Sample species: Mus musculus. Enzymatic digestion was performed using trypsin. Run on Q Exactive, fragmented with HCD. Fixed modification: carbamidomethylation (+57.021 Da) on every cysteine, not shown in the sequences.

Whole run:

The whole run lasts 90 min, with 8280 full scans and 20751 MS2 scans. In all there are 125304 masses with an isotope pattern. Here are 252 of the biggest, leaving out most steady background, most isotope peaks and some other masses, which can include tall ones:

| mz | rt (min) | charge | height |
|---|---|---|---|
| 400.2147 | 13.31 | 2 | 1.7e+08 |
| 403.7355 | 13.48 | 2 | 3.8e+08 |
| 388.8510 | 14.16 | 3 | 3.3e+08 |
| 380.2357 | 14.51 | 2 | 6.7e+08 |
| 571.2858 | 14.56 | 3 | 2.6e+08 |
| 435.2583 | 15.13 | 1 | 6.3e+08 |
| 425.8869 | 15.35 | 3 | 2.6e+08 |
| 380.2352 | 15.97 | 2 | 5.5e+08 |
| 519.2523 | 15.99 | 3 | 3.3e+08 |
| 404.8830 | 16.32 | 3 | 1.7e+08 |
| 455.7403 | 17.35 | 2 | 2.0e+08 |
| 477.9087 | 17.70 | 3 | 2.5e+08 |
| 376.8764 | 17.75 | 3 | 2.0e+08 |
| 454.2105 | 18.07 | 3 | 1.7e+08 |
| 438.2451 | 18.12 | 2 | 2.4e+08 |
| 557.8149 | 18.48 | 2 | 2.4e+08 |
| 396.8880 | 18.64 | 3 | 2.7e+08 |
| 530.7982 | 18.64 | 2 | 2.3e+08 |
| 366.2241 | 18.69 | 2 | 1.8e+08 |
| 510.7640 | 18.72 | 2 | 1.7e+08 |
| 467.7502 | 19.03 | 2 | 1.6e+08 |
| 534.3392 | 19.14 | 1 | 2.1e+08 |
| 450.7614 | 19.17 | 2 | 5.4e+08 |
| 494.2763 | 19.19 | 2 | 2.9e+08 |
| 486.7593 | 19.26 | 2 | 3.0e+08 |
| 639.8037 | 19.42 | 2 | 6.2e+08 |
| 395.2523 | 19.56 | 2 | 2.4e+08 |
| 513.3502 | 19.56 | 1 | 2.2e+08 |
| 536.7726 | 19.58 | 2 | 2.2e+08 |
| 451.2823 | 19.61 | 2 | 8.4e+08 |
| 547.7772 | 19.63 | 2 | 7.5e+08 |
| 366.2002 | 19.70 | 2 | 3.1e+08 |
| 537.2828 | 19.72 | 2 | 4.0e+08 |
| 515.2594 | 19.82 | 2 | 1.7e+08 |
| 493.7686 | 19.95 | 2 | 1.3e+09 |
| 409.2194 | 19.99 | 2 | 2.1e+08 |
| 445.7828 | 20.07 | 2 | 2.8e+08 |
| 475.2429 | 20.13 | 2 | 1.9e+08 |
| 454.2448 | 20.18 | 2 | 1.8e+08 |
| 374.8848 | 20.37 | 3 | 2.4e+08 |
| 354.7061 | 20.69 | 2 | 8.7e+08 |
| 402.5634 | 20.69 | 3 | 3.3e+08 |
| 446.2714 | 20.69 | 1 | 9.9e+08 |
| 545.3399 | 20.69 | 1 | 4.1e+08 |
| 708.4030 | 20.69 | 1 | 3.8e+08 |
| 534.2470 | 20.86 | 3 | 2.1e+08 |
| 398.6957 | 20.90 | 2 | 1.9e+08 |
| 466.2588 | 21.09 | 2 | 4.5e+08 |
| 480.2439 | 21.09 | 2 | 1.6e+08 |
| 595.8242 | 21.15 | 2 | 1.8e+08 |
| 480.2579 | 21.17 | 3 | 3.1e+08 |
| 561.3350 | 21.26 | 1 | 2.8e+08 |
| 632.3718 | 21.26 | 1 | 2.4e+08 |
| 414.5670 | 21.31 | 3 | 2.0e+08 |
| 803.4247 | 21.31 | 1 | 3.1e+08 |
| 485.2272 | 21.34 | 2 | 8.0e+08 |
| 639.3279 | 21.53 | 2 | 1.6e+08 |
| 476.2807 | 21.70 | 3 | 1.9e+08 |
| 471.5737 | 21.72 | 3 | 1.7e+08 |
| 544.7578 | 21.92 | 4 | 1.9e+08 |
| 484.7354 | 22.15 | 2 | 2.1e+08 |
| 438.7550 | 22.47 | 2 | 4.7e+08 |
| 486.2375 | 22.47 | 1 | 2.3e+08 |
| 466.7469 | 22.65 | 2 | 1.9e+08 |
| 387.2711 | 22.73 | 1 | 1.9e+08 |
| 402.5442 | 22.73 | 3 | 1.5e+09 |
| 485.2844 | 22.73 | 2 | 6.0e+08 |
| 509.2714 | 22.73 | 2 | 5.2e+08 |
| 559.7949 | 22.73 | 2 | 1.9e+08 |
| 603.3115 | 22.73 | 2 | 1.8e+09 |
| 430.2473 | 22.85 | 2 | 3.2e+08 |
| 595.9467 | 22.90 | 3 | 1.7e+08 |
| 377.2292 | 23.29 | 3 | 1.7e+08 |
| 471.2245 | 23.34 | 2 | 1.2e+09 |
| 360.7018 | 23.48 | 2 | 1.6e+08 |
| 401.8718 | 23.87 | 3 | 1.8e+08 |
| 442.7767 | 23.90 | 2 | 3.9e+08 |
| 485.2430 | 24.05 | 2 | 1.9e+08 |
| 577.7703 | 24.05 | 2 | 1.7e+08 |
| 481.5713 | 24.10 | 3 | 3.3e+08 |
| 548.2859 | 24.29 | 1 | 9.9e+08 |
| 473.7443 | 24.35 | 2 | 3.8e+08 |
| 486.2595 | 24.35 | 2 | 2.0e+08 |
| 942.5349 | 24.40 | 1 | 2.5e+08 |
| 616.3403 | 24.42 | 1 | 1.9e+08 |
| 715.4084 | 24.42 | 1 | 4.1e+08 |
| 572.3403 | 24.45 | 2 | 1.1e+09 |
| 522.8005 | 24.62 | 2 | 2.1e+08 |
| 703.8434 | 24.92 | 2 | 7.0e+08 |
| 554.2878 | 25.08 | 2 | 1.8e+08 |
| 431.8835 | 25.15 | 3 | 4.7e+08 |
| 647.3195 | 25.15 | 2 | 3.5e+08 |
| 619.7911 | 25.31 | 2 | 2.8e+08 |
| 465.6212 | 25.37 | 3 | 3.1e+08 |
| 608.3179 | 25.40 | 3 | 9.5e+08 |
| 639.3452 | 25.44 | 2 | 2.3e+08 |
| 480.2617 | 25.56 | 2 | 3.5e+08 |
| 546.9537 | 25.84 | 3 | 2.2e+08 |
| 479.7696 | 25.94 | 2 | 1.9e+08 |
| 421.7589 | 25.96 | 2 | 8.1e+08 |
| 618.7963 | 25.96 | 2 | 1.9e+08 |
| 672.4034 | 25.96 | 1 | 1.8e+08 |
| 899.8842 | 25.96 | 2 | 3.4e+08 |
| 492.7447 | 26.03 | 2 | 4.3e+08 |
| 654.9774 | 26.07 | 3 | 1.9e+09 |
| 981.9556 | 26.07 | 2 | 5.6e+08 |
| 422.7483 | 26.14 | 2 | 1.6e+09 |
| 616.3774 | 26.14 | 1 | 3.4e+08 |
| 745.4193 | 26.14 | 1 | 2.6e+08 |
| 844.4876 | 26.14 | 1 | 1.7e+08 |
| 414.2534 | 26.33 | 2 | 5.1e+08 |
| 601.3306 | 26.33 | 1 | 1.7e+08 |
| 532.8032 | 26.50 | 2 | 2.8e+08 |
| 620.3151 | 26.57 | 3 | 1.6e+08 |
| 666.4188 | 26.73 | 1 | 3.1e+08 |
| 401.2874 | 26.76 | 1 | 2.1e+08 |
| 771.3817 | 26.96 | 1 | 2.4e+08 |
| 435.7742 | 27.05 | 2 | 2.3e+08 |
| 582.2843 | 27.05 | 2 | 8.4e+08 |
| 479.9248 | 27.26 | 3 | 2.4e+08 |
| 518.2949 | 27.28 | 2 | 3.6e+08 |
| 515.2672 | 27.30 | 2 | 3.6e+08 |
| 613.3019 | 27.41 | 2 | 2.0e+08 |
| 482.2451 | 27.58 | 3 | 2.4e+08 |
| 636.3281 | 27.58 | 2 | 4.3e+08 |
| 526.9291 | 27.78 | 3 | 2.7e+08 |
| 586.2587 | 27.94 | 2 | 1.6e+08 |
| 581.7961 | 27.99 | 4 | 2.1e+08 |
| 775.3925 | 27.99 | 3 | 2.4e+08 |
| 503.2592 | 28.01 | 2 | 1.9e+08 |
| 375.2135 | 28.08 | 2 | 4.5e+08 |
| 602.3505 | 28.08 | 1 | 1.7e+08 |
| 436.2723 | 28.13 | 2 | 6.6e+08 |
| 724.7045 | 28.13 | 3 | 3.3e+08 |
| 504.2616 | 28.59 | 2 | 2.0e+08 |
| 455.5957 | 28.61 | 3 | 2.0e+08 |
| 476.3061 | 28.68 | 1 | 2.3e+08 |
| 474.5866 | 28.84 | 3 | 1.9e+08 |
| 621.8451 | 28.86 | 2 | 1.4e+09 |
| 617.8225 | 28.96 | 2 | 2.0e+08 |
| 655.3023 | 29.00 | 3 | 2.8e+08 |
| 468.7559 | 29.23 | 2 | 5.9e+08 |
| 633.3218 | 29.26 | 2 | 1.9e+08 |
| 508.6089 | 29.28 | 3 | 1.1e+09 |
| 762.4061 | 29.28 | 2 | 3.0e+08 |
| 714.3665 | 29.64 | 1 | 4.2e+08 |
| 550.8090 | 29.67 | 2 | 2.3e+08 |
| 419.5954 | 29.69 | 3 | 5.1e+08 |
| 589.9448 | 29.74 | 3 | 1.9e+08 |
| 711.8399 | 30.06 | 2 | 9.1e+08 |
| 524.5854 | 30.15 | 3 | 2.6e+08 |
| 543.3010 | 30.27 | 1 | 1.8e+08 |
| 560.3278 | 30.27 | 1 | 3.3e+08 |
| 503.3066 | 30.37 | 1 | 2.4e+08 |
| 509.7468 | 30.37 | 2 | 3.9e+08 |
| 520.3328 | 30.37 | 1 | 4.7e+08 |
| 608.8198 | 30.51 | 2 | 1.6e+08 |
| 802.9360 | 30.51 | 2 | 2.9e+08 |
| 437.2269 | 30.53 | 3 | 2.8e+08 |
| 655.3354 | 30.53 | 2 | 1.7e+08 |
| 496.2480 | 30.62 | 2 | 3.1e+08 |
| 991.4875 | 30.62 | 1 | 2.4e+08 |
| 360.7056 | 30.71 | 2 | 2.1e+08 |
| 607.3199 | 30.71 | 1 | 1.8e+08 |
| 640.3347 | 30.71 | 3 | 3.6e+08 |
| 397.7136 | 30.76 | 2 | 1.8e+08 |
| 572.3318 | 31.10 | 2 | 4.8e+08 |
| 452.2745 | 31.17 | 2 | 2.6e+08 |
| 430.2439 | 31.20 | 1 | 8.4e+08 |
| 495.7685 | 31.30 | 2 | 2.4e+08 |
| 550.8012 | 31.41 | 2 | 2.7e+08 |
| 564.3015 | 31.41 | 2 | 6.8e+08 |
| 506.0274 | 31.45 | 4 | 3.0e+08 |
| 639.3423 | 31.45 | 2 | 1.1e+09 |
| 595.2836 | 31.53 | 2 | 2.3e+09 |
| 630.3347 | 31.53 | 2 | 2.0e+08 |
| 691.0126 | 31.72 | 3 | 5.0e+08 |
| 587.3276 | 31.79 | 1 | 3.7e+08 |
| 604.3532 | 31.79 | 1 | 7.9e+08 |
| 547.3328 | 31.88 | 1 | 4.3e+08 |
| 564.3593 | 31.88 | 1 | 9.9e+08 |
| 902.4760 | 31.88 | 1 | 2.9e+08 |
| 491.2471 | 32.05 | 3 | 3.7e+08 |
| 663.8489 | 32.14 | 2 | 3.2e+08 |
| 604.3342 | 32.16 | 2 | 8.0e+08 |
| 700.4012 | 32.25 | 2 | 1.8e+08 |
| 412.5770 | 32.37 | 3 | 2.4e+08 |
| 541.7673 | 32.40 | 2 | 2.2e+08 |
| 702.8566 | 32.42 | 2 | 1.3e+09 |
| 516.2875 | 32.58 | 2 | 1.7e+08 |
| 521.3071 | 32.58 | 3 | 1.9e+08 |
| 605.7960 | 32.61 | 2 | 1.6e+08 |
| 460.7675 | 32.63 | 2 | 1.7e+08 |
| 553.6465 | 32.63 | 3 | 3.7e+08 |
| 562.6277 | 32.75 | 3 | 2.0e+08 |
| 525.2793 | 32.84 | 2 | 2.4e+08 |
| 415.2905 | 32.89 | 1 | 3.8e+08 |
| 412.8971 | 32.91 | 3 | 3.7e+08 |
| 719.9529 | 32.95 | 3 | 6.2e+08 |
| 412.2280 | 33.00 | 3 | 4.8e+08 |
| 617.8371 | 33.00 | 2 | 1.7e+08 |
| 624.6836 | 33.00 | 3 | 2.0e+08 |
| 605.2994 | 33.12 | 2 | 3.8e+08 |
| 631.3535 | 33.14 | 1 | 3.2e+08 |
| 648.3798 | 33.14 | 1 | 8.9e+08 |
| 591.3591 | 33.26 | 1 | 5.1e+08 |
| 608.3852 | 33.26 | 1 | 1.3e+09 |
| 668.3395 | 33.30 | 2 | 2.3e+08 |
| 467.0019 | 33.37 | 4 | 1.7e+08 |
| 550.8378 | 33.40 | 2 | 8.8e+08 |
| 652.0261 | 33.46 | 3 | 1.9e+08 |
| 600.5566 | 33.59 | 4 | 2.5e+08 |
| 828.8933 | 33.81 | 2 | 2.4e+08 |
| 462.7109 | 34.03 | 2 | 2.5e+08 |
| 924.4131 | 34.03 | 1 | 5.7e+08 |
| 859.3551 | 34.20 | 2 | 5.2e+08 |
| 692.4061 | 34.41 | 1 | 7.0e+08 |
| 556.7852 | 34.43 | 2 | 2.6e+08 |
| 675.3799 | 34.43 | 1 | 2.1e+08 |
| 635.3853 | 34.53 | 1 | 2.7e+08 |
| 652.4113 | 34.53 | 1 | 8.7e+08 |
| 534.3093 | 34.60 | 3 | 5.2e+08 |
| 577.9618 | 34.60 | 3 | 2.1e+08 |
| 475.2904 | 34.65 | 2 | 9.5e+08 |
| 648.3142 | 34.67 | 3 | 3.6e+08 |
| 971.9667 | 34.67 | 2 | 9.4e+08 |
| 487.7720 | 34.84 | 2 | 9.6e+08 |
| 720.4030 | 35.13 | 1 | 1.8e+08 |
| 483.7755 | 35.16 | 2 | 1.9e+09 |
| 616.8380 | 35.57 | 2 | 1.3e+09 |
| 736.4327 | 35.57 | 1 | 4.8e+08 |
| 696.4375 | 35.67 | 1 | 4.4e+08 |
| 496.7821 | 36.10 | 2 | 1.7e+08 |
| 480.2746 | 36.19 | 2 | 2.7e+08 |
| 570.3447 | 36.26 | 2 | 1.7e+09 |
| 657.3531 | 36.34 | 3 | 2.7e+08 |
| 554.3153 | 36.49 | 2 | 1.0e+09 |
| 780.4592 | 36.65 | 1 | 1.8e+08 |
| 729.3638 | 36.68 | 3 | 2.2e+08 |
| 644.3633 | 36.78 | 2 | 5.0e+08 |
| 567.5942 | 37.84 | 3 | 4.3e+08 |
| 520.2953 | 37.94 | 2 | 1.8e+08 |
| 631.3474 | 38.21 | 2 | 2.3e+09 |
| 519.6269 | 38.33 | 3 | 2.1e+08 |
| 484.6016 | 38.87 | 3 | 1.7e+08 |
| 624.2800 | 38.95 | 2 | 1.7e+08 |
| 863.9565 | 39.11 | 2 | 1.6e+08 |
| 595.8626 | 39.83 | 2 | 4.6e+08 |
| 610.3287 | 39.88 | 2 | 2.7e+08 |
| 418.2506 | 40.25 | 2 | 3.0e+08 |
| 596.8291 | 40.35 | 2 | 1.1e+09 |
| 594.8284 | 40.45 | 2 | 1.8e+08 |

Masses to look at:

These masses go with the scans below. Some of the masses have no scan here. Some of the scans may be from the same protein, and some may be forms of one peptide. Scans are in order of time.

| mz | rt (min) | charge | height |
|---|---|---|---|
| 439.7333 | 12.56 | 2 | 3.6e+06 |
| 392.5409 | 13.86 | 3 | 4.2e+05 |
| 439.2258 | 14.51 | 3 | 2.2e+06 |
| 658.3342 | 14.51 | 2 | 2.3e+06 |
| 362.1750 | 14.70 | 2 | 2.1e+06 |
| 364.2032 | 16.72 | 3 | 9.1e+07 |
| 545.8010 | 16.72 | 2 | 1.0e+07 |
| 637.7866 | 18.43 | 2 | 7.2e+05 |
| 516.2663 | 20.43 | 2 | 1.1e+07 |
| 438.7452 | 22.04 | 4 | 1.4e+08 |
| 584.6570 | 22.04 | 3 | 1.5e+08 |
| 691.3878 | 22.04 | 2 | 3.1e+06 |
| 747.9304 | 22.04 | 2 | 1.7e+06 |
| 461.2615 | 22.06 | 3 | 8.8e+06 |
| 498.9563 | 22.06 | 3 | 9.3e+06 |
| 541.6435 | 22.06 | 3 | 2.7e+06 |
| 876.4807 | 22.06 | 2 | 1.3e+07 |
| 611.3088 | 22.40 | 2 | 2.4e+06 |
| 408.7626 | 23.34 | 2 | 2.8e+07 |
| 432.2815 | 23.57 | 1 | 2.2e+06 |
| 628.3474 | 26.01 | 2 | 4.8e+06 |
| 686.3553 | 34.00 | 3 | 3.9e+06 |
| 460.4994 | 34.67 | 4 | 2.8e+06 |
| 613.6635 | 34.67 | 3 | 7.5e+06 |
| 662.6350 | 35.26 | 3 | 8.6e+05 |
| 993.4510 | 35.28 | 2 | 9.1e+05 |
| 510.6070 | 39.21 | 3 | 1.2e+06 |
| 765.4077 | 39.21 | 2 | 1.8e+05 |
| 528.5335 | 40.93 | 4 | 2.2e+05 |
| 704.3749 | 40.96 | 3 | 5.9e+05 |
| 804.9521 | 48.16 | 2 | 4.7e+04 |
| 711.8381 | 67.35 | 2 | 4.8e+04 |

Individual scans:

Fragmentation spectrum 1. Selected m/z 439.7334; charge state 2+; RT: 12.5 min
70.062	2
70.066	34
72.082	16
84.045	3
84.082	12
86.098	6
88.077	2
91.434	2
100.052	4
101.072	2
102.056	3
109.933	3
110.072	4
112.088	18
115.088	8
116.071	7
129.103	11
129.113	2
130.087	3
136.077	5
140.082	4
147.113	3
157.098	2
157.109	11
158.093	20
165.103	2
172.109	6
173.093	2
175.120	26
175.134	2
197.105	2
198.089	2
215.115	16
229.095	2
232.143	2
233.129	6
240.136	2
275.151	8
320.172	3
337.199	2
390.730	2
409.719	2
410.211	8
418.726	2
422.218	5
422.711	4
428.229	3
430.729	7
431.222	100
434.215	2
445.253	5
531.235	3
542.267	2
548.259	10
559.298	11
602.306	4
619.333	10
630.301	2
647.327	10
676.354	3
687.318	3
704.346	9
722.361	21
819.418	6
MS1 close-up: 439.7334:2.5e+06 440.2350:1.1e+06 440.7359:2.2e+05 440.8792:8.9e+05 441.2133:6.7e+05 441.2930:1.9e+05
Potential peptides:
1) RYNGGVGR (confidence 99%)
Protein: Large ribosomal subunit protein uL22 (Rpl17, Q9CPR4)
Peak assignments:
175.120  y1+
232.143  y2+
445.253  y5+
559.298  y6+
722.361  y7+
320.172  b2+
434.215  b3+
548.259  b5+
647.327  b6+
704.346  b7+
157.109  y1-H2O+
158.093  y1-NH3+
215.115  y2-NH3+
428.229  y5-NH3+
542.267  y6-NH3+
531.235  b5-NH3+
630.301  b6-NH3+
687.318  b7-NH3+
129.113  a1+
619.333  a6+
676.354  a7+
430.729  precursor-H2O++
431.222  precursor-NH3++
129.103  int GV-CO
157.098  int GV
229.095  int NGG
72.082  Imm-V
112.088  Imm-R-NH3
136.077  Imm-Y

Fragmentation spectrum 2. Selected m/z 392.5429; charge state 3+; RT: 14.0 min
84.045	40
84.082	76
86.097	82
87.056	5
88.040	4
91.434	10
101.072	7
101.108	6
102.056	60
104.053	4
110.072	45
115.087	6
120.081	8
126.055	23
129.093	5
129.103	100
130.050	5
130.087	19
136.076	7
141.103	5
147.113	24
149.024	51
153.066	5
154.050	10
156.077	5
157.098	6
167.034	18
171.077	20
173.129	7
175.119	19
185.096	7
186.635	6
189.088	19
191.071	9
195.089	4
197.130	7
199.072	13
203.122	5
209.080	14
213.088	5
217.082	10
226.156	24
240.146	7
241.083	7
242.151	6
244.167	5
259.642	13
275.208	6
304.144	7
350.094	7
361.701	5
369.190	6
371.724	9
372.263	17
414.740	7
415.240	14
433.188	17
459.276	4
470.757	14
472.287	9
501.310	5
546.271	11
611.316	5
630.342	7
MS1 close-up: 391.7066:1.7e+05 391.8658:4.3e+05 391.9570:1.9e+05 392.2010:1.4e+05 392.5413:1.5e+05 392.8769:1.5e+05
Potential peptides:
1) RM(+15.99)EIEEPKK (confidence 99%)
Protein: GTP-binding protein 4 (Gtpbp4, Q99ME9)
Peak assignments:
147.113  y1+
275.208  y2+
372.263  y3+
186.635  y3++
501.310  y4+
630.342  y5+
304.144  b2+
433.188  b3+
546.271  b4+
129.103  y1-H2O+
130.087  y1-NH3+
242.151  y4-H2O++
240.146  b2-CH4SO+
369.190  b3-CH4SO+
611.316  b5-CH4SO+
84.045  Imm-E-H2O
84.082  Imm-K-NH3
86.097  Imm-L/I
101.108  Imm-K
102.056  Imm-E
104.053  Imm-M

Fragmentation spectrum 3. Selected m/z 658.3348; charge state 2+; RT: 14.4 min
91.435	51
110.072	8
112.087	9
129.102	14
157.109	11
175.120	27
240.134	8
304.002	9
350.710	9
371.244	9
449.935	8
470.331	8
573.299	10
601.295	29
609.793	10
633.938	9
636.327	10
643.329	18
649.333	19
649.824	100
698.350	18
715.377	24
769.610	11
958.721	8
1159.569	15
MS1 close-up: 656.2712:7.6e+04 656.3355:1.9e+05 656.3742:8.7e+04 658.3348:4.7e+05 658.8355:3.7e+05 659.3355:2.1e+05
Potential peptides:
1) REESVPPSSTAR (confidence 90%)
Protein: GTP-binding protein 4 (Gtpbp4, Q99ME9)
Peak assignments:
175.120  y1+
715.377  y7+
1159.569  y11+
601.295  b5+
698.350  b6+
157.109  y1-H2O+
573.299  a5+
649.333  precursor-H2O++
649.824  precursor-NH3++
112.087  Imm-R-NH3

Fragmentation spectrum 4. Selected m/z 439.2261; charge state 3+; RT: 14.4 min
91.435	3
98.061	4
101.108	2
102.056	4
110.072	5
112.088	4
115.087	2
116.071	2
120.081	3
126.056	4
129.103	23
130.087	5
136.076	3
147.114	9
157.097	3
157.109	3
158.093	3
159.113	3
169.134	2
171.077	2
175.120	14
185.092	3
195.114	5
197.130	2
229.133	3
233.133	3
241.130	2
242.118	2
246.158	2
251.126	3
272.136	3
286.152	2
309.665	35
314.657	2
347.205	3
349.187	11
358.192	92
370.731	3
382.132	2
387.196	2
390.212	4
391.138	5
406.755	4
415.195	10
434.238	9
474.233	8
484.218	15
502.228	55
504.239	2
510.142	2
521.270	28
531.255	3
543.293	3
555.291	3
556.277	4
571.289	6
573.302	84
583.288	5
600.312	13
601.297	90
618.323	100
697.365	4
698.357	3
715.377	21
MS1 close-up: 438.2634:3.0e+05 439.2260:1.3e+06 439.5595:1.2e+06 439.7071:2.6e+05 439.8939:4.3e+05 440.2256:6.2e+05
Same neutral mass as scan 3, at another charge and at about the same time. Recurring here: scan 3's b5+, y1+ and y7+.
Potential peptides:
1) REESVPPSSTAR (confidence 99%)
Protein: GTP-binding protein 4 (Gtpbp4, Q99ME9)
Peak assignments:
175.120  y1+
246.158  y2+
347.205  y3+
434.238  y4+
521.270  y5+
618.323  y6+
309.665  y6++
715.377  y7+
358.192  y7++
286.152  b2+
415.195  b3+
502.228  b4+
601.297  b5+
157.109  y1-H2O+
158.093  y1-NH3+
229.133  y2-NH3+
504.239  y5-NH3+
600.312  y6-H2O+
697.365  y7-H2O+
349.187  y7-H2O++
484.218  b4-H2O+
583.288  b5-H2O+
387.196  a3+
474.233  a4+
573.302  a5+
157.097  int PS-CO
169.134  int VP-CO
185.092  int PS
195.114  int PP
197.130  int VP
102.056  Imm-E
112.088  Imm-R-NH3

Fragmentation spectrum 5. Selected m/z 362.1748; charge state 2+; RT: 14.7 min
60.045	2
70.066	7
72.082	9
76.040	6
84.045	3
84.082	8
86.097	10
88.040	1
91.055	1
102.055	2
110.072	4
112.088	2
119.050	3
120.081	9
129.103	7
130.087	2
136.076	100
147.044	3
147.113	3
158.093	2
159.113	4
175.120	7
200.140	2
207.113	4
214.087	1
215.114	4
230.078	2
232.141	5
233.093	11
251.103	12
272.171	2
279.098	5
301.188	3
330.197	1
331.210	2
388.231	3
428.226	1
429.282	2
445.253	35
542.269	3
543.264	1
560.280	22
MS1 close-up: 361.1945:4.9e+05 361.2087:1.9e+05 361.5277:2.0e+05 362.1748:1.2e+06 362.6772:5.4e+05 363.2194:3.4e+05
Compared with scan 1, the neutral mass is about 155.12 Da lighter. Recurring here: scan 1's y1+, y2+ and y5+. Moved by the same mass: scan 1's b3+ to 279.098 (b2+ here).
Potential peptides:
1) YN(+0.98)GGVGR (confidence 99%)
Protein: Large ribosomal subunit protein uL22 (Rpl17, Q9CPR4)
Peak assignments:
175.120  y1+
232.141  y2+
331.210  y3+
388.231  y4+
445.253  y5+
560.280  y6+
279.098  b2+
158.093  y1-NH3+
215.114  y2-NH3+
428.226  y5-NH3+
251.103  a2+
230.078  int N(+0.98)GG
72.082  Imm-V
112.088  Imm-R-NH3
136.076  Imm-Y

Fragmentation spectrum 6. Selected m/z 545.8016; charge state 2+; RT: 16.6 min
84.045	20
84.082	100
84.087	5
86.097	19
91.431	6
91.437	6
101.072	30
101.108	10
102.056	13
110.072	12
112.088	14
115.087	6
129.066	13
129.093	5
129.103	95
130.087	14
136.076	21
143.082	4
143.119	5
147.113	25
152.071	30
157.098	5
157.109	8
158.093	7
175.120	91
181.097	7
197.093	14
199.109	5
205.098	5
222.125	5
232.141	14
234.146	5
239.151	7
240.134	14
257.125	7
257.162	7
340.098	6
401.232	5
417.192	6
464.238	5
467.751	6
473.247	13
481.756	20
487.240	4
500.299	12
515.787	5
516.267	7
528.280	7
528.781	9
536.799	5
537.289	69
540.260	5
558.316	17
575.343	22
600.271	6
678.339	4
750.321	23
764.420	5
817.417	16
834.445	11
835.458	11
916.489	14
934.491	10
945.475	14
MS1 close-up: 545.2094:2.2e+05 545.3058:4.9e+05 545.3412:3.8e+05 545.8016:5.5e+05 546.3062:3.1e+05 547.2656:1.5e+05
Potential peptides:
1) KQCVPFRR (confidence 98%)
Protein: Large ribosomal subunit protein uL22 (Rpl17, Q9CPR4)
Peak assignments:
175.120  y1+
575.343  y4+
834.445  y6+
481.756  y7++
257.162  b2+
417.192  b3+
516.267  b4+
916.489  b7+
157.109  y1-H2O+
158.093  y1-NH3+
558.316  y4-NH3+
817.417  y6-NH3+
945.475  y7-NH3+
473.247  y7-NH3++
239.151  b2-H2O+
240.134  b2-NH3+
101.108  a1+
536.799  precursor-H2O++
537.289  precursor-NH3++
401.232  int PFR
500.299  int VPFR
84.045  Imm-Q-NH3
84.082  Imm-K-NH3
101.072  Imm-Q
112.088  Imm-R-NH3

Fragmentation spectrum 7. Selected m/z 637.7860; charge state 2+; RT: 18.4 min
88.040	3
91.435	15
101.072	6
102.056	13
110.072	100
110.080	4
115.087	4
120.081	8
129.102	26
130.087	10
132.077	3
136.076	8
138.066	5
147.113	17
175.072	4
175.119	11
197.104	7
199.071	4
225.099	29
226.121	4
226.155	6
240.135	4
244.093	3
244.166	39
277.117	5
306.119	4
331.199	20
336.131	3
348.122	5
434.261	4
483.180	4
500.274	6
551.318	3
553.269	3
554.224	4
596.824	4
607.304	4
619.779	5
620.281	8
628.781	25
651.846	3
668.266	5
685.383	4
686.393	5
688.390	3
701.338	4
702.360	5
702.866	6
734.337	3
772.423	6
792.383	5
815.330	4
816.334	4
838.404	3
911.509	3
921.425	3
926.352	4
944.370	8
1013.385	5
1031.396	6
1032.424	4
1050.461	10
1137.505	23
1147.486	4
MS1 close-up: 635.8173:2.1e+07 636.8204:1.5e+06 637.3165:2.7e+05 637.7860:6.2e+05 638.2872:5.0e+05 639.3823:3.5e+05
Potential peptides:
1) HSEEANFESPK (confidence 99%)
Protein: DNA-directed RNA polymerase I subunit RPA43 (Polr1f, Q78WZ7)
Peak assignments:
147.113  y1+
244.166  y2+
331.199  y3+
607.304  y5+
792.383  y7+
921.425  y8+
1050.461  y9+
1137.505  y10+
225.099  b2+
483.180  b4+
554.224  b5+
668.266  b6+
815.330  b7+
944.370  b8+
1031.396  b9+
129.102  y1-H2O+
130.087  y1-NH3+
226.155  y2-H2O+
336.131  b3-H2O+
926.352  b8-H2O+
1013.385  b9-H2O+
197.104  a2+
628.781  precursor-H2O++
277.117  int FE
102.056  Imm-E
110.072  Imm-H
120.081  Imm-F
816.334  b7+ isotope

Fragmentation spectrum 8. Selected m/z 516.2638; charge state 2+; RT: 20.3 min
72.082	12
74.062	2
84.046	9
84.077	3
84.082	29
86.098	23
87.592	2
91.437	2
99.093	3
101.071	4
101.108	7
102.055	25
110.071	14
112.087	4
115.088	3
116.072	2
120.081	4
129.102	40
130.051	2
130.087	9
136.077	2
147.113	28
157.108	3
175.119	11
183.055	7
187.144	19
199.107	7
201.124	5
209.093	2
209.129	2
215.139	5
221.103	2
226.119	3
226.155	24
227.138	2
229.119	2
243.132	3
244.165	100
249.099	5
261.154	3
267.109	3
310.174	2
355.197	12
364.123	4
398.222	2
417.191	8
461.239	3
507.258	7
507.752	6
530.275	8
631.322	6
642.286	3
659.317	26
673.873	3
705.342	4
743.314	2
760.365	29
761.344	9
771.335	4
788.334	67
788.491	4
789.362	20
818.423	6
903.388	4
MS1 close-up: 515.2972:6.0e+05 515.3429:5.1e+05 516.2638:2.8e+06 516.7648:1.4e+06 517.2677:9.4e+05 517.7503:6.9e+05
Potential peptides:
1) RMEIEEPK (confidence 99%)
Protein: GTP-binding protein 4 (Gtpbp4, Q99ME9)
Peak assignments:
147.113  y1+
244.165  y2+
417.191  b3+
530.275  b4+
659.317  b5+
129.102  y1-H2O+
130.087  y1-NH3+
226.155  y2-H2O+
227.138  y2-NH3+
355.197  y3-H2O+
642.286  b5-NH3+
771.335  b6-NH3+
631.322  a5+
507.258  precursor-H2O++
507.752  precursor-NH3++
86.098  Imm-L/I
101.108  Imm-K
102.055  Imm-E
112.087  Imm-R-NH3

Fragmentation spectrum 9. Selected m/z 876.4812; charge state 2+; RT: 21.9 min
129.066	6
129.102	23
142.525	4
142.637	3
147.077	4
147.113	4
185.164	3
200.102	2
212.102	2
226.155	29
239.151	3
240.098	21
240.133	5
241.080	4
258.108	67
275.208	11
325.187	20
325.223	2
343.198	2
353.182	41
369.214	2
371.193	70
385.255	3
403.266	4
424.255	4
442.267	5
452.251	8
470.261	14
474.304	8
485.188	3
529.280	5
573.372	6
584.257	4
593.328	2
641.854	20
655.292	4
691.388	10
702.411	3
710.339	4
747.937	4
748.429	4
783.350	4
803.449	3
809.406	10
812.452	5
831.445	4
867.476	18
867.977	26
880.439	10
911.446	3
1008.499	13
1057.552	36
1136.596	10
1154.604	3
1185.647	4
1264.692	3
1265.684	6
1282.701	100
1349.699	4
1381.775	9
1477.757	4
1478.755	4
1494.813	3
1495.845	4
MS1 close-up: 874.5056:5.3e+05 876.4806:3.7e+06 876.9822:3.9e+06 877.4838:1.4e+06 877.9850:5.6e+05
Potential peptides:
1) EQIVPKPEEEVAQKK (confidence 99%)
Protein: Large ribosomal subunit protein uL22 (Rpl17, Q9CPR4)
Peak assignments:
147.113  y1+
275.208  y2+
403.266  y3+
474.304  y4+
573.372  y5+
702.411  y6+
1057.552  y9+
529.280  y9++
1185.647  y10+
593.328  y10++
1282.701  y11+
641.854  y11++
1381.775  y12+
691.388  y12++
747.937  y13++
258.108  b2+
371.193  b3+
470.261  b4+
1349.699  b12+
1477.757  b13+
129.102  y1-H2O+
385.255  y3-H2O+
1264.692  y11-H2O+
1265.684  y11-NH3+
803.449  y14-NH3++
240.098  b2-H2O+
241.080  b2-NH3+
353.182  b3-H2O+
452.251  b4-H2O+
343.198  a3+
442.267  a4+
867.476  precursor-H2O++
200.102  int AQ
226.155  int PK
325.223  int VPK
485.188  int PEEE
584.257  int PEEEV
655.292  int PEEEVA
710.339  int PKPEEE
867.977  precursor-H2O++ isotope
1478.755  b13+ isotope

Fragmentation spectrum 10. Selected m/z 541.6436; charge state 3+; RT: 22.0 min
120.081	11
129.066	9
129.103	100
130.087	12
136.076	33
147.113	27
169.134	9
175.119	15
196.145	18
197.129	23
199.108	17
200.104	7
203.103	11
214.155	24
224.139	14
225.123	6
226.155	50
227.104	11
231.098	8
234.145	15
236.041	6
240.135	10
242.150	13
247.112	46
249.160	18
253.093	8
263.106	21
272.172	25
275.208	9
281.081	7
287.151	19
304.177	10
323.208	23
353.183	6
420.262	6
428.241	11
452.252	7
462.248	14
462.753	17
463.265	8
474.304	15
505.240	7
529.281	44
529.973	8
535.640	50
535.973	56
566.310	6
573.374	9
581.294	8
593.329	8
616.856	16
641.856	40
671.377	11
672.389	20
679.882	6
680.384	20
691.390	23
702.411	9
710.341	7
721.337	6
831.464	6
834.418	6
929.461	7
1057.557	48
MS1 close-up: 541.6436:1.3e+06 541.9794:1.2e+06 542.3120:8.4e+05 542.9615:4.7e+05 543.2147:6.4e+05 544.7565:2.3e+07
Compared with scan 9, this peptide measures about 129.04 Da lighter. The two peak together, so the shorter may have broken off the longer in the ion source. Shared peaks include scan 9's y4+, y5+, y6+, y9+, y9++, y10++, y11++ and y12++. Shifted by that mass: scan 9's b3+ to 242.150 (b2+ here).
Potential peptides:
1) QIVPKPEEEVAQKK (confidence 99%)
Protein: Large ribosomal subunit protein uL22 (Rpl17, Q9CPR4)
Peak assignments:
147.113  y1+
275.208  y2+
474.304  y4+
573.374  y5+
702.411  y6+
831.464  y7+
1057.557  y9+
529.281  y9++
593.329  y10++
641.856  y11++
428.241  y11+++
691.390  y12++
242.150  b2+
129.103  y1-H2O+
130.087  y1-NH3+
224.139  b2-H2O+
225.123  b2-NH3+
323.208  b3-H2O+
420.262  b4-H2O+
452.252  b8-H2O++
566.310  b10-H2O++
214.155  a2+
535.640  precursor-H2O+++
535.973  precursor-NH3+++
581.294  int PKPEE
710.341  int PKPEEE

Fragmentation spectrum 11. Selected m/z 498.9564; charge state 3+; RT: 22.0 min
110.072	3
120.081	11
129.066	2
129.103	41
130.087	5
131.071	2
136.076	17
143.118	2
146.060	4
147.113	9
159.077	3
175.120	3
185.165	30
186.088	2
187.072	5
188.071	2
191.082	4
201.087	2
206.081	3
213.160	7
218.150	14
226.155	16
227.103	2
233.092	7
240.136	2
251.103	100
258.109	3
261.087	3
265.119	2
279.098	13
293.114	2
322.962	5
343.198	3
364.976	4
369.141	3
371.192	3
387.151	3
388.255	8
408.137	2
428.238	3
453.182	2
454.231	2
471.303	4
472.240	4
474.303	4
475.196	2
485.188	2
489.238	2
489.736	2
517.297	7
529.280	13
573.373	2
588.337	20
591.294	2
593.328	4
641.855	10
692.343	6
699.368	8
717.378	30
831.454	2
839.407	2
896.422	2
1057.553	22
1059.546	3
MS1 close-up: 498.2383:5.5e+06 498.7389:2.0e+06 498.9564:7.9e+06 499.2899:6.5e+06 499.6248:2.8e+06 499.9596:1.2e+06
Relative to scan 10, this peptide measures about 128.06 Da lighter. The two peak together, so the shorter may have broken off the longer in the ion source. The peaks in common include that scan's y4+, y5+, y7+, y9+, y9++, y10++, y11++ and y11+++.
Potential peptides:
1) IVPKPEEEVAQKK (confidence 99%)
Protein: Large ribosomal subunit protein uL22 (Rpl17, Q9CPR4)
Peak assignments:
147.113  y1+
474.303  y4+
573.373  y5+
831.454  y7+
1057.553  y9+
529.280  y9++
593.328  y10++
641.855  y11++
428.238  y11+++
213.160  b2+
129.103  y1-H2O+
130.087  y1-NH3+
343.198  y6-NH3++
472.240  y8-NH3++
185.165  a2+
485.188  int PEEE

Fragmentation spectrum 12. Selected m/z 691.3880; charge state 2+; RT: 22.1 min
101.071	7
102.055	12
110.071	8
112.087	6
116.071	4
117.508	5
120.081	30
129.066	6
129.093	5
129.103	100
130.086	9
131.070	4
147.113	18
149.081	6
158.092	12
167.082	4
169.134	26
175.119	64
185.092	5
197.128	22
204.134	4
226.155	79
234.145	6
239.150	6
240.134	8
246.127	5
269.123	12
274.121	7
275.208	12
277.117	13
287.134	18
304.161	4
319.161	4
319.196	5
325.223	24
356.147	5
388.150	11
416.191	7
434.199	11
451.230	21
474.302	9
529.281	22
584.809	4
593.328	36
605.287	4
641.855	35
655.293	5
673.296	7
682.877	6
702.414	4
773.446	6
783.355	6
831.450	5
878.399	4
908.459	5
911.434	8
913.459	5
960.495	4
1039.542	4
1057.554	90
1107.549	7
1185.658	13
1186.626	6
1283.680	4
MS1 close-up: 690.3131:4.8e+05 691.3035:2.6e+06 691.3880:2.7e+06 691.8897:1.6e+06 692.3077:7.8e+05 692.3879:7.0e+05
Relative to scan 11, the neutral mass is about 113.09 Da lighter. The two peak together, so the shorter may have broken off the longer in the ion source. Recurring here: scan 11's y1+, y4+, y7+, y9+, y9++, y10++ and y11++.
Potential peptides:
1) VPKPEEEVAQKK (confidence 99%)
Protein: Large ribosomal subunit protein uL22 (Rpl17, Q9CPR4)
Peak assignments:
147.113  y1+
275.208  y2+
474.302  y4+
702.414  y6+
831.450  y7+
960.495  y8+
1057.554  y9+
529.281  y9++
1185.658  y10+
593.328  y10++
641.855  y11++
197.128  b2+
325.223  b3+
908.459  b8+
129.103  y1-H2O+
130.086  y1-NH3+
1039.542  y9-H2O+
584.809  y10-NH3++
169.134  a2+
682.877  precursor-NH3++
356.147  int PEE
655.293  int PEEEVA
101.071  Imm-Q
102.055  Imm-E

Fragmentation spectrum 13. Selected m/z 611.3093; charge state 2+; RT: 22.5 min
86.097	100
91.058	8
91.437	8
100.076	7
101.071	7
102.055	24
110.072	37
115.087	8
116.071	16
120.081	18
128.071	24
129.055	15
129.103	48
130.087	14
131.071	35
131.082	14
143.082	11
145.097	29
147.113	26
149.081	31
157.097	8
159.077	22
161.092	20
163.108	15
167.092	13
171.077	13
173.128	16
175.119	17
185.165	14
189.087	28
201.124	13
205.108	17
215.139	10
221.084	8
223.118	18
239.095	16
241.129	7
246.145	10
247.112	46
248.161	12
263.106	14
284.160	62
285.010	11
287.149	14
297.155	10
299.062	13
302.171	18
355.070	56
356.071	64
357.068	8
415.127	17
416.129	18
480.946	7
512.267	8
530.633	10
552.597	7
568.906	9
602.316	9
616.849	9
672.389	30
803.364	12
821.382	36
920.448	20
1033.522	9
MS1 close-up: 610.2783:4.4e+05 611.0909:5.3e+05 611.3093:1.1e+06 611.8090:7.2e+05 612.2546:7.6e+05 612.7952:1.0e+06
Potential peptides: unidentified

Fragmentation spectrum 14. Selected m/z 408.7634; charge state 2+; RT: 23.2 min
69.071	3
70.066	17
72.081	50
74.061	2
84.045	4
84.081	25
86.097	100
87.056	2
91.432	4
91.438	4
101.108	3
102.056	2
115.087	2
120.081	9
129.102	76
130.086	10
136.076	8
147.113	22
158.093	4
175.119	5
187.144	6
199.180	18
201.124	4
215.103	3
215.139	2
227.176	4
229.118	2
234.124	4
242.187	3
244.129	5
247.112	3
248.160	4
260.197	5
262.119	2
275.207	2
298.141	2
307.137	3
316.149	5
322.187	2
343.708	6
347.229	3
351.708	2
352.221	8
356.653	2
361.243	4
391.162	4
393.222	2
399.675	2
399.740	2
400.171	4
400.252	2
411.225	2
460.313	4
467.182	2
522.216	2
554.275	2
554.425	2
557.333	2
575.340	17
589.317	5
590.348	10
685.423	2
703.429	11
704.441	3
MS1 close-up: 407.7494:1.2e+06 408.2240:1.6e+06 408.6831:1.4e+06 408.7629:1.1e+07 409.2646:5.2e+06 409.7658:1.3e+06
Potential peptides:
1) LKDVTLK (confidence 98%)
Protein: Large ribosomal subunit protein uL22 (Rpl17, Q9CPR4)
Peak assignments:
147.113  y1+
260.197  y2+
361.243  y3+
460.313  y4+
575.340  y5+
703.429  y6+
352.221  y6++
242.187  b2+
557.333  b5+
129.102  y1-H2O+
130.086  y1-NH3+
685.423  y6-H2O+
343.708  y6-NH3++
400.252  precursor-NH3++
187.144  int TL-CO
201.124  int VT
215.103  int DV
215.139  int TL
244.129  int KD
298.141  int DVT-H2O
316.149  int DVT
72.081  Imm-V
74.061  Imm-T
84.081  Imm-K-NH3
86.097  Imm-L/I
101.108  Imm-K

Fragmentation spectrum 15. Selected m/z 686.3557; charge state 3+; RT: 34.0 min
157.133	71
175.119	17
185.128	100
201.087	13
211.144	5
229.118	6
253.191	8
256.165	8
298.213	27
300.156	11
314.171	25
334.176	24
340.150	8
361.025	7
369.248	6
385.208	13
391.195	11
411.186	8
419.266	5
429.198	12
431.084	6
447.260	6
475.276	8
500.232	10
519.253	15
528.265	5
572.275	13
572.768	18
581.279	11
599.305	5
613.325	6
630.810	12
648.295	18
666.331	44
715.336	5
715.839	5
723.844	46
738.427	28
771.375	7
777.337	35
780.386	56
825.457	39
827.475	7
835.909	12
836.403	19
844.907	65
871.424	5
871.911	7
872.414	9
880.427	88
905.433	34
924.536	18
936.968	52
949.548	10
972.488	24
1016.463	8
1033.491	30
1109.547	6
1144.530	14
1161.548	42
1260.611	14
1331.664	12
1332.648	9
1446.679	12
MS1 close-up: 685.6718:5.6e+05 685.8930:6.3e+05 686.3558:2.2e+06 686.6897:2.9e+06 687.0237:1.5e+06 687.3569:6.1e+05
Potential peptides:
1) LALAELDAVQQKEEQSER (confidence 99%)
Protein: Hyaluronan mediated motility receptor (Hmmr, Q00547)
Peak assignments:
175.119  y1+
391.195  y3+
519.253  y4+
648.295  y5+
777.337  y6+
905.433  y7+
1033.491  y8+
1161.548  y9+
581.279  y9++
1260.611  y10+
630.810  y10++
1331.664  y11+
666.331  y11++
1446.679  y12+
723.844  y12++
780.386  y13++
844.907  y14++
880.427  y15++
936.968  y16++
972.488  y17++
185.128  b2+
298.213  b3+
369.248  b4+
1016.463  y8-NH3+
1144.530  y9-NH3+
572.275  y9-H2O++
572.768  y9-NH3++
715.336  y12-NH3++
771.375  y13-H2O++
835.909  y14-H2O++
836.403  y14-NH3++
871.424  y15-H2O++
871.911  y15-NH3++
157.133  a2+
201.087  int AE
229.118  int LD
256.165  int ALA
300.156  int LDA
314.171  int LAE
385.208  int ALAE
429.198  int AELD
715.839  y12-NH3++ isotope
872.414  y15-NH3++ isotope
Looks chimeric with: LGYLVSPPQQIR (2+), giving b3+ 334.176, b4+ 447.260, y6+ 738.427, y7+ 825.457

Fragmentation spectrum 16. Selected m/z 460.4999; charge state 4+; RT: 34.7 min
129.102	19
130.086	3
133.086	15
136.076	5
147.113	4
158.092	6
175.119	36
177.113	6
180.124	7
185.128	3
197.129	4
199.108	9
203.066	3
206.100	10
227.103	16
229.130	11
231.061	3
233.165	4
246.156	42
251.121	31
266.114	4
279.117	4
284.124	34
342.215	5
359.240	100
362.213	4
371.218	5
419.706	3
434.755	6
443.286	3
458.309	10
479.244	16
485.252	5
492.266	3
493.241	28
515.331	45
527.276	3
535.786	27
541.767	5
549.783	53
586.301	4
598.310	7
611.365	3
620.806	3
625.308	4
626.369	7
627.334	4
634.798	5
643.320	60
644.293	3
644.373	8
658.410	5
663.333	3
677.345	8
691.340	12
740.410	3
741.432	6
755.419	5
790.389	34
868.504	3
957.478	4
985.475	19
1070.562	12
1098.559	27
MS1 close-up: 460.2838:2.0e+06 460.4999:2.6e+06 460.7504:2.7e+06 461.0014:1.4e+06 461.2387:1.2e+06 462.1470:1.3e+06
Potential peptides:
1) DDKERPPFIPEGVIAR (confidence 99%)
Protein: GTP-binding protein 4 (Gtpbp4, Q99ME9)
Peak assignments:
175.119  y1+
246.156  y2+
359.240  y3+
180.124  y3++
458.309  y4+
515.331  y5+
644.373  y6+
741.432  y7+
371.218  y7++
231.061  b2+
419.706  b7++
985.475  b8+
493.241  b8++
1098.559  b9+
549.783  b9++
598.310  b10++
691.340  b12++
158.092  y1-NH3+
229.130  y2-NH3+
342.215  y3-NH3+
362.213  y7-H2O++
203.066  a2+
957.478  a8+
1070.562  a9+
185.128  int IA
199.108  int PE-CO
227.103  int PE
266.114  int PEG-H2O
284.124  int PEG

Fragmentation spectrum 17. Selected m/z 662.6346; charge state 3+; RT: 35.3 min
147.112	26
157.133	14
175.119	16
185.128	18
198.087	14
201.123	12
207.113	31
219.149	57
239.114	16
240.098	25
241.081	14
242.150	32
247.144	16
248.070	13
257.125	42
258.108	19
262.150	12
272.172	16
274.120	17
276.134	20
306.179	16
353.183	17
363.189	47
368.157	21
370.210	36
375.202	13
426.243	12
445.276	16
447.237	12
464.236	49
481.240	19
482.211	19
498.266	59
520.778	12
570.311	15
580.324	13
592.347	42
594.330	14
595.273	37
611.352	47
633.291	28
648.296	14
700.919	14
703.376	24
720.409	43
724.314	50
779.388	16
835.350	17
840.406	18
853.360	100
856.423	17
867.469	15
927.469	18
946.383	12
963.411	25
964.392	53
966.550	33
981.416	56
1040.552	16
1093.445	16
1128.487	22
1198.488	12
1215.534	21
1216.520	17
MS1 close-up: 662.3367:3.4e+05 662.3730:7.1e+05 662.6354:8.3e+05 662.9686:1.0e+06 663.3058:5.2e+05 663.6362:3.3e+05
Potential peptides:
1) LQQQLCSFQEEMTSEK (confidence 99%)
Protein: Hyaluronan mediated motility receptor (Hmmr, Q00547)
Peak assignments:
147.112  y1+
363.189  y3+
464.236  y4+
595.273  y5+
724.314  y6+
853.360  y7+
981.416  y8+
1128.487  y9+
1215.534  y10+
242.150  b2+
370.210  b3+
498.266  b4+
611.352  b5+
835.350  y7-H2O+
963.411  y8-H2O+
964.392  y8-NH3+
482.211  y8-H2O++
1198.488  y10-NH3+
353.183  b3-NH3+
481.240  b4-NH3+
594.330  b5-NH3+
840.406  b7-H2O+
240.098  int QE-H2O
248.070  int CS
257.125  int QQ
258.108  int QE
274.120  int LC
276.134  int FQ

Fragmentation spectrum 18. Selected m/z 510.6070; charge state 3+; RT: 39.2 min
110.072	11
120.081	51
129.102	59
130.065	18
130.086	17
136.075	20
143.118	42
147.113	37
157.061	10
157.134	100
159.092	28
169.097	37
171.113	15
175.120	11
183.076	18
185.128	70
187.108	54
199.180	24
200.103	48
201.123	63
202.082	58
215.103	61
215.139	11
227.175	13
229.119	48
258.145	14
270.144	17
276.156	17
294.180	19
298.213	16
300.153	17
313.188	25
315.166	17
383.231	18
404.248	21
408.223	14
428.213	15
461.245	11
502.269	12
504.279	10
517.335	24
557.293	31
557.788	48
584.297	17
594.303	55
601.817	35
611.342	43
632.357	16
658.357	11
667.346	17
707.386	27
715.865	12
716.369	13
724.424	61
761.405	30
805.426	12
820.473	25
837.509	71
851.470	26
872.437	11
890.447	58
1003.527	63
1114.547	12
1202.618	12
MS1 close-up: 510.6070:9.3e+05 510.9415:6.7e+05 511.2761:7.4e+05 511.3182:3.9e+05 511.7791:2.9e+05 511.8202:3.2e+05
Potential peptides:
1) VDIAQLEEDLKEK (confidence 99%)
Protein: Hyaluronan mediated motility receptor (Hmmr, Q00547)
Peak assignments:
147.113  y1+
276.156  y2+
404.248  y3+
517.335  y4+
632.357  y5+
761.405  y6+
890.447  y7+
1003.527  y8+
502.269  y8++
1202.618  y10+
601.817  y10++
658.357  y11++
715.865  y12++
215.103  b2+
129.102  y1-H2O+
130.086  y1-NH3+
258.145  y2-H2O+
872.437  y7-H2O+
557.293  y9-H2O++
557.788  y9-NH3++
187.108  a2+
300.153  int DIA
313.188  int IAQ
428.213  int DIAQ
716.369  y12++ isotope
Looks chimeric with: SNLIWNFK (2+), giving b2+ 202.082, y2+ 294.180, b3+ 315.166, y3+ 408.223, y4+ 594.303, y5+ 707.386, y6+ 820.473

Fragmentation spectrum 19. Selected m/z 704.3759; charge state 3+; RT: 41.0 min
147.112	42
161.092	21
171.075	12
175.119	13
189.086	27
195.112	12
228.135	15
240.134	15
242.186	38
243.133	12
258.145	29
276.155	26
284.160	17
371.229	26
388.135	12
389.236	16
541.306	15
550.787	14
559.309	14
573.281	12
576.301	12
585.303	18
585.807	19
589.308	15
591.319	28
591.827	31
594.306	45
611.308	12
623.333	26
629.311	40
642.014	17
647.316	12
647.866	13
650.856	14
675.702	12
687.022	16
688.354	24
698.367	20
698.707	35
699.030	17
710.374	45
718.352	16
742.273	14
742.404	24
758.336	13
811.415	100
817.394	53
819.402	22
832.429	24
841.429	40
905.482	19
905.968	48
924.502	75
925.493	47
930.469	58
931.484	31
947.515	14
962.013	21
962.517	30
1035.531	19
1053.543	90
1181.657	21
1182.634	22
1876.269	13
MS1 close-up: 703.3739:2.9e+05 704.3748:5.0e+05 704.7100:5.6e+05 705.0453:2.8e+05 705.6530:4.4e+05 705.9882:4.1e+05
Potential peptides:
1) STLKEEEIKEITSSFLEK (confidence 99%)
Protein: Hyaluronan mediated motility receptor (Hmmr, Q00547)
Peak assignments:
147.112  y1+
276.155  y2+
389.236  y3+
623.333  y5+
710.374  y6+
811.415  y7+
924.502  y8+
1053.543  y9+
1181.657  y10+
591.319  y10++
647.866  y11++
841.429  y14++
905.482  y15++
962.013  y16++
189.086  b2+
559.309  b5+
688.354  b6+
817.394  b7+
930.469  b8+
594.306  b10++
650.856  b11++
258.145  y2-H2O+
371.229  y3-H2O+
1035.531  y9-H2O+
832.429  y14-H2O++
171.075  b2-H2O+
284.160  b3-H2O+
541.306  b5-H2O+
585.303  b10-H2O++
585.807  b10-NH3++
161.092  a2+
698.367  precursor-H2O+++
698.707  precursor-NH3+++
242.186  int LK
243.133  int EI
388.135  int EEE
962.517  y16++ isotope

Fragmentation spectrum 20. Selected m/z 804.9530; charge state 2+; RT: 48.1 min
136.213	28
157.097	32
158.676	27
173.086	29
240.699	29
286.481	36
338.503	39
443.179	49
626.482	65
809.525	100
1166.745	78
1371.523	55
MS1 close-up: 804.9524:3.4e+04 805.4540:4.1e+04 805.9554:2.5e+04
Potential peptides:
1) SPEEPLFPTPLLLR (confidence 60%)
Protein: [F-actin]-monooxygenase MICAL3 (Mical3, Q8CJ19), if the peptide is right
Peak assignments:
809.525  y7+
1166.745  y10+
443.179  b4+
157.097  a2+

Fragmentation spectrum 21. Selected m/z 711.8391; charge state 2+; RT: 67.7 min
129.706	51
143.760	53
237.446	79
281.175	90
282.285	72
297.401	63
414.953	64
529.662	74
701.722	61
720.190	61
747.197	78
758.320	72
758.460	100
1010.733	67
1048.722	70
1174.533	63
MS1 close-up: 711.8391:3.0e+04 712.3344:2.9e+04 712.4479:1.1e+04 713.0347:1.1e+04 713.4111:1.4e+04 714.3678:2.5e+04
Potential peptides:
1) FTYFSSLSPM(+15.99)AR (confidence 60%)
Protein: Uncharacterized protein C1orf198 homolog (Q8C3W1), if the peptide is right
Peak assignments:
1174.533  y10+

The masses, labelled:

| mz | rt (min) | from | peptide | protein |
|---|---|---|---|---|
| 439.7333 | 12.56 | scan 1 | RYNGGVGR | Rpl17 |
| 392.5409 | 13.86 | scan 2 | RM(+15.99)EIEEPKK | Gtpbp4 |
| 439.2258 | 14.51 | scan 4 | REESVPPSSTAR | Gtpbp4 |
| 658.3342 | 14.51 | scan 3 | REESVPPSSTAR | Gtpbp4 |
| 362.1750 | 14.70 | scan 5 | YN(+0.98)GGVGR | Rpl17 |
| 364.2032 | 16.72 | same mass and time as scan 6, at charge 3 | KQCVPFRR | Rpl17 |
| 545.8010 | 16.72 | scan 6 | KQCVPFRR | Rpl17 |
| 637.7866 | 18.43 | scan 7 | HSEEANFESPK | Polr1f |
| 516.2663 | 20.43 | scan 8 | RMEIEEPK | Gtpbp4 |
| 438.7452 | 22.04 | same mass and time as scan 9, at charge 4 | EQIVPKPEEEVAQKK | Rpl17 |
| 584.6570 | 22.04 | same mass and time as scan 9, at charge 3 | EQIVPKPEEEVAQKK | Rpl17 |
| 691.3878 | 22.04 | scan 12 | VPKPEEEVAQKK | Rpl17 |
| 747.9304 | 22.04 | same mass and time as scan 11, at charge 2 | IVPKPEEEVAQKK | Rpl17 |
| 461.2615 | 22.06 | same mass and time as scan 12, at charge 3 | VPKPEEEVAQKK | Rpl17 |
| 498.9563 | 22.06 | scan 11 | IVPKPEEEVAQKK | Rpl17 |
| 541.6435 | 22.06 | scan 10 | QIVPKPEEEVAQKK | Rpl17 |
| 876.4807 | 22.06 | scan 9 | EQIVPKPEEEVAQKK | Rpl17 |
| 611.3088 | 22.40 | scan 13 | unknown | - |
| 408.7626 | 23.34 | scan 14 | LKDVTLK | Rpl17 |
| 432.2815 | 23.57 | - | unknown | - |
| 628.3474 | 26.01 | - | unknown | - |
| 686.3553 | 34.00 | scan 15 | LALAELDAVQQKEEQSER | Hmmr |
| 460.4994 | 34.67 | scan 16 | DDKERPPFIPEGVIAR | Gtpbp4 |
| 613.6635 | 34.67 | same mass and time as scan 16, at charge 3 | DDKERPPFIPEGVIAR | Gtpbp4 |
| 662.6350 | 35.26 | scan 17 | LQQQLCSFQEEMTSEK | Hmmr |
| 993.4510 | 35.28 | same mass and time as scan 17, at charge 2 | LQQQLCSFQEEMTSEK | Hmmr |
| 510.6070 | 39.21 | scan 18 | VDIAQLEEDLKEK | Hmmr |
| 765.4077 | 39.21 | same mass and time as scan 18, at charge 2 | VDIAQLEEDLKEK | Hmmr |
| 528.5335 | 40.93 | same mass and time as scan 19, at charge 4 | STLKEEEIKEITSSFLEK | Hmmr |
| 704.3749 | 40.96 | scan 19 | STLKEEEIKEITSSFLEK | Hmmr |
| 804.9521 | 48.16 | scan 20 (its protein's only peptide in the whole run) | SPEEPLFPTPLLLR (uncertain) | Mical3, if the peptide is right (rests on one peptide) |
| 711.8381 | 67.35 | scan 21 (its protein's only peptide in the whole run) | FTYFSSLSPM(+15.99)AR (uncertain) | Uncharacterized protein C1orf198 homolog (Q8C3W1), if the peptide is right (rests on one peptide) |

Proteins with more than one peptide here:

- Scans 1, 5, 6, 9, 10, 11, 12 and 14: 8 peptides of Large ribosomal subunit protein uL22 (Rpl17, Q9CPR4). These scans cover residues 48-69 and 154-168 of its 184 residues.
- Scans 2, 3, 4, 8 and 16: 4 peptides of GTP-binding protein 4 (Gtpbp4, Q99ME9). These scans cover residues 369-384, 387-395 and 555-566 of its 634 residues.
- Scans 15, 17, 18 and 19: 4 peptides of Hyaluronan mediated motility receptor (Hmmr, Q00547). These scans cover residues 253-265, 356-371, 380-397 and 603-620 of its 794 residues.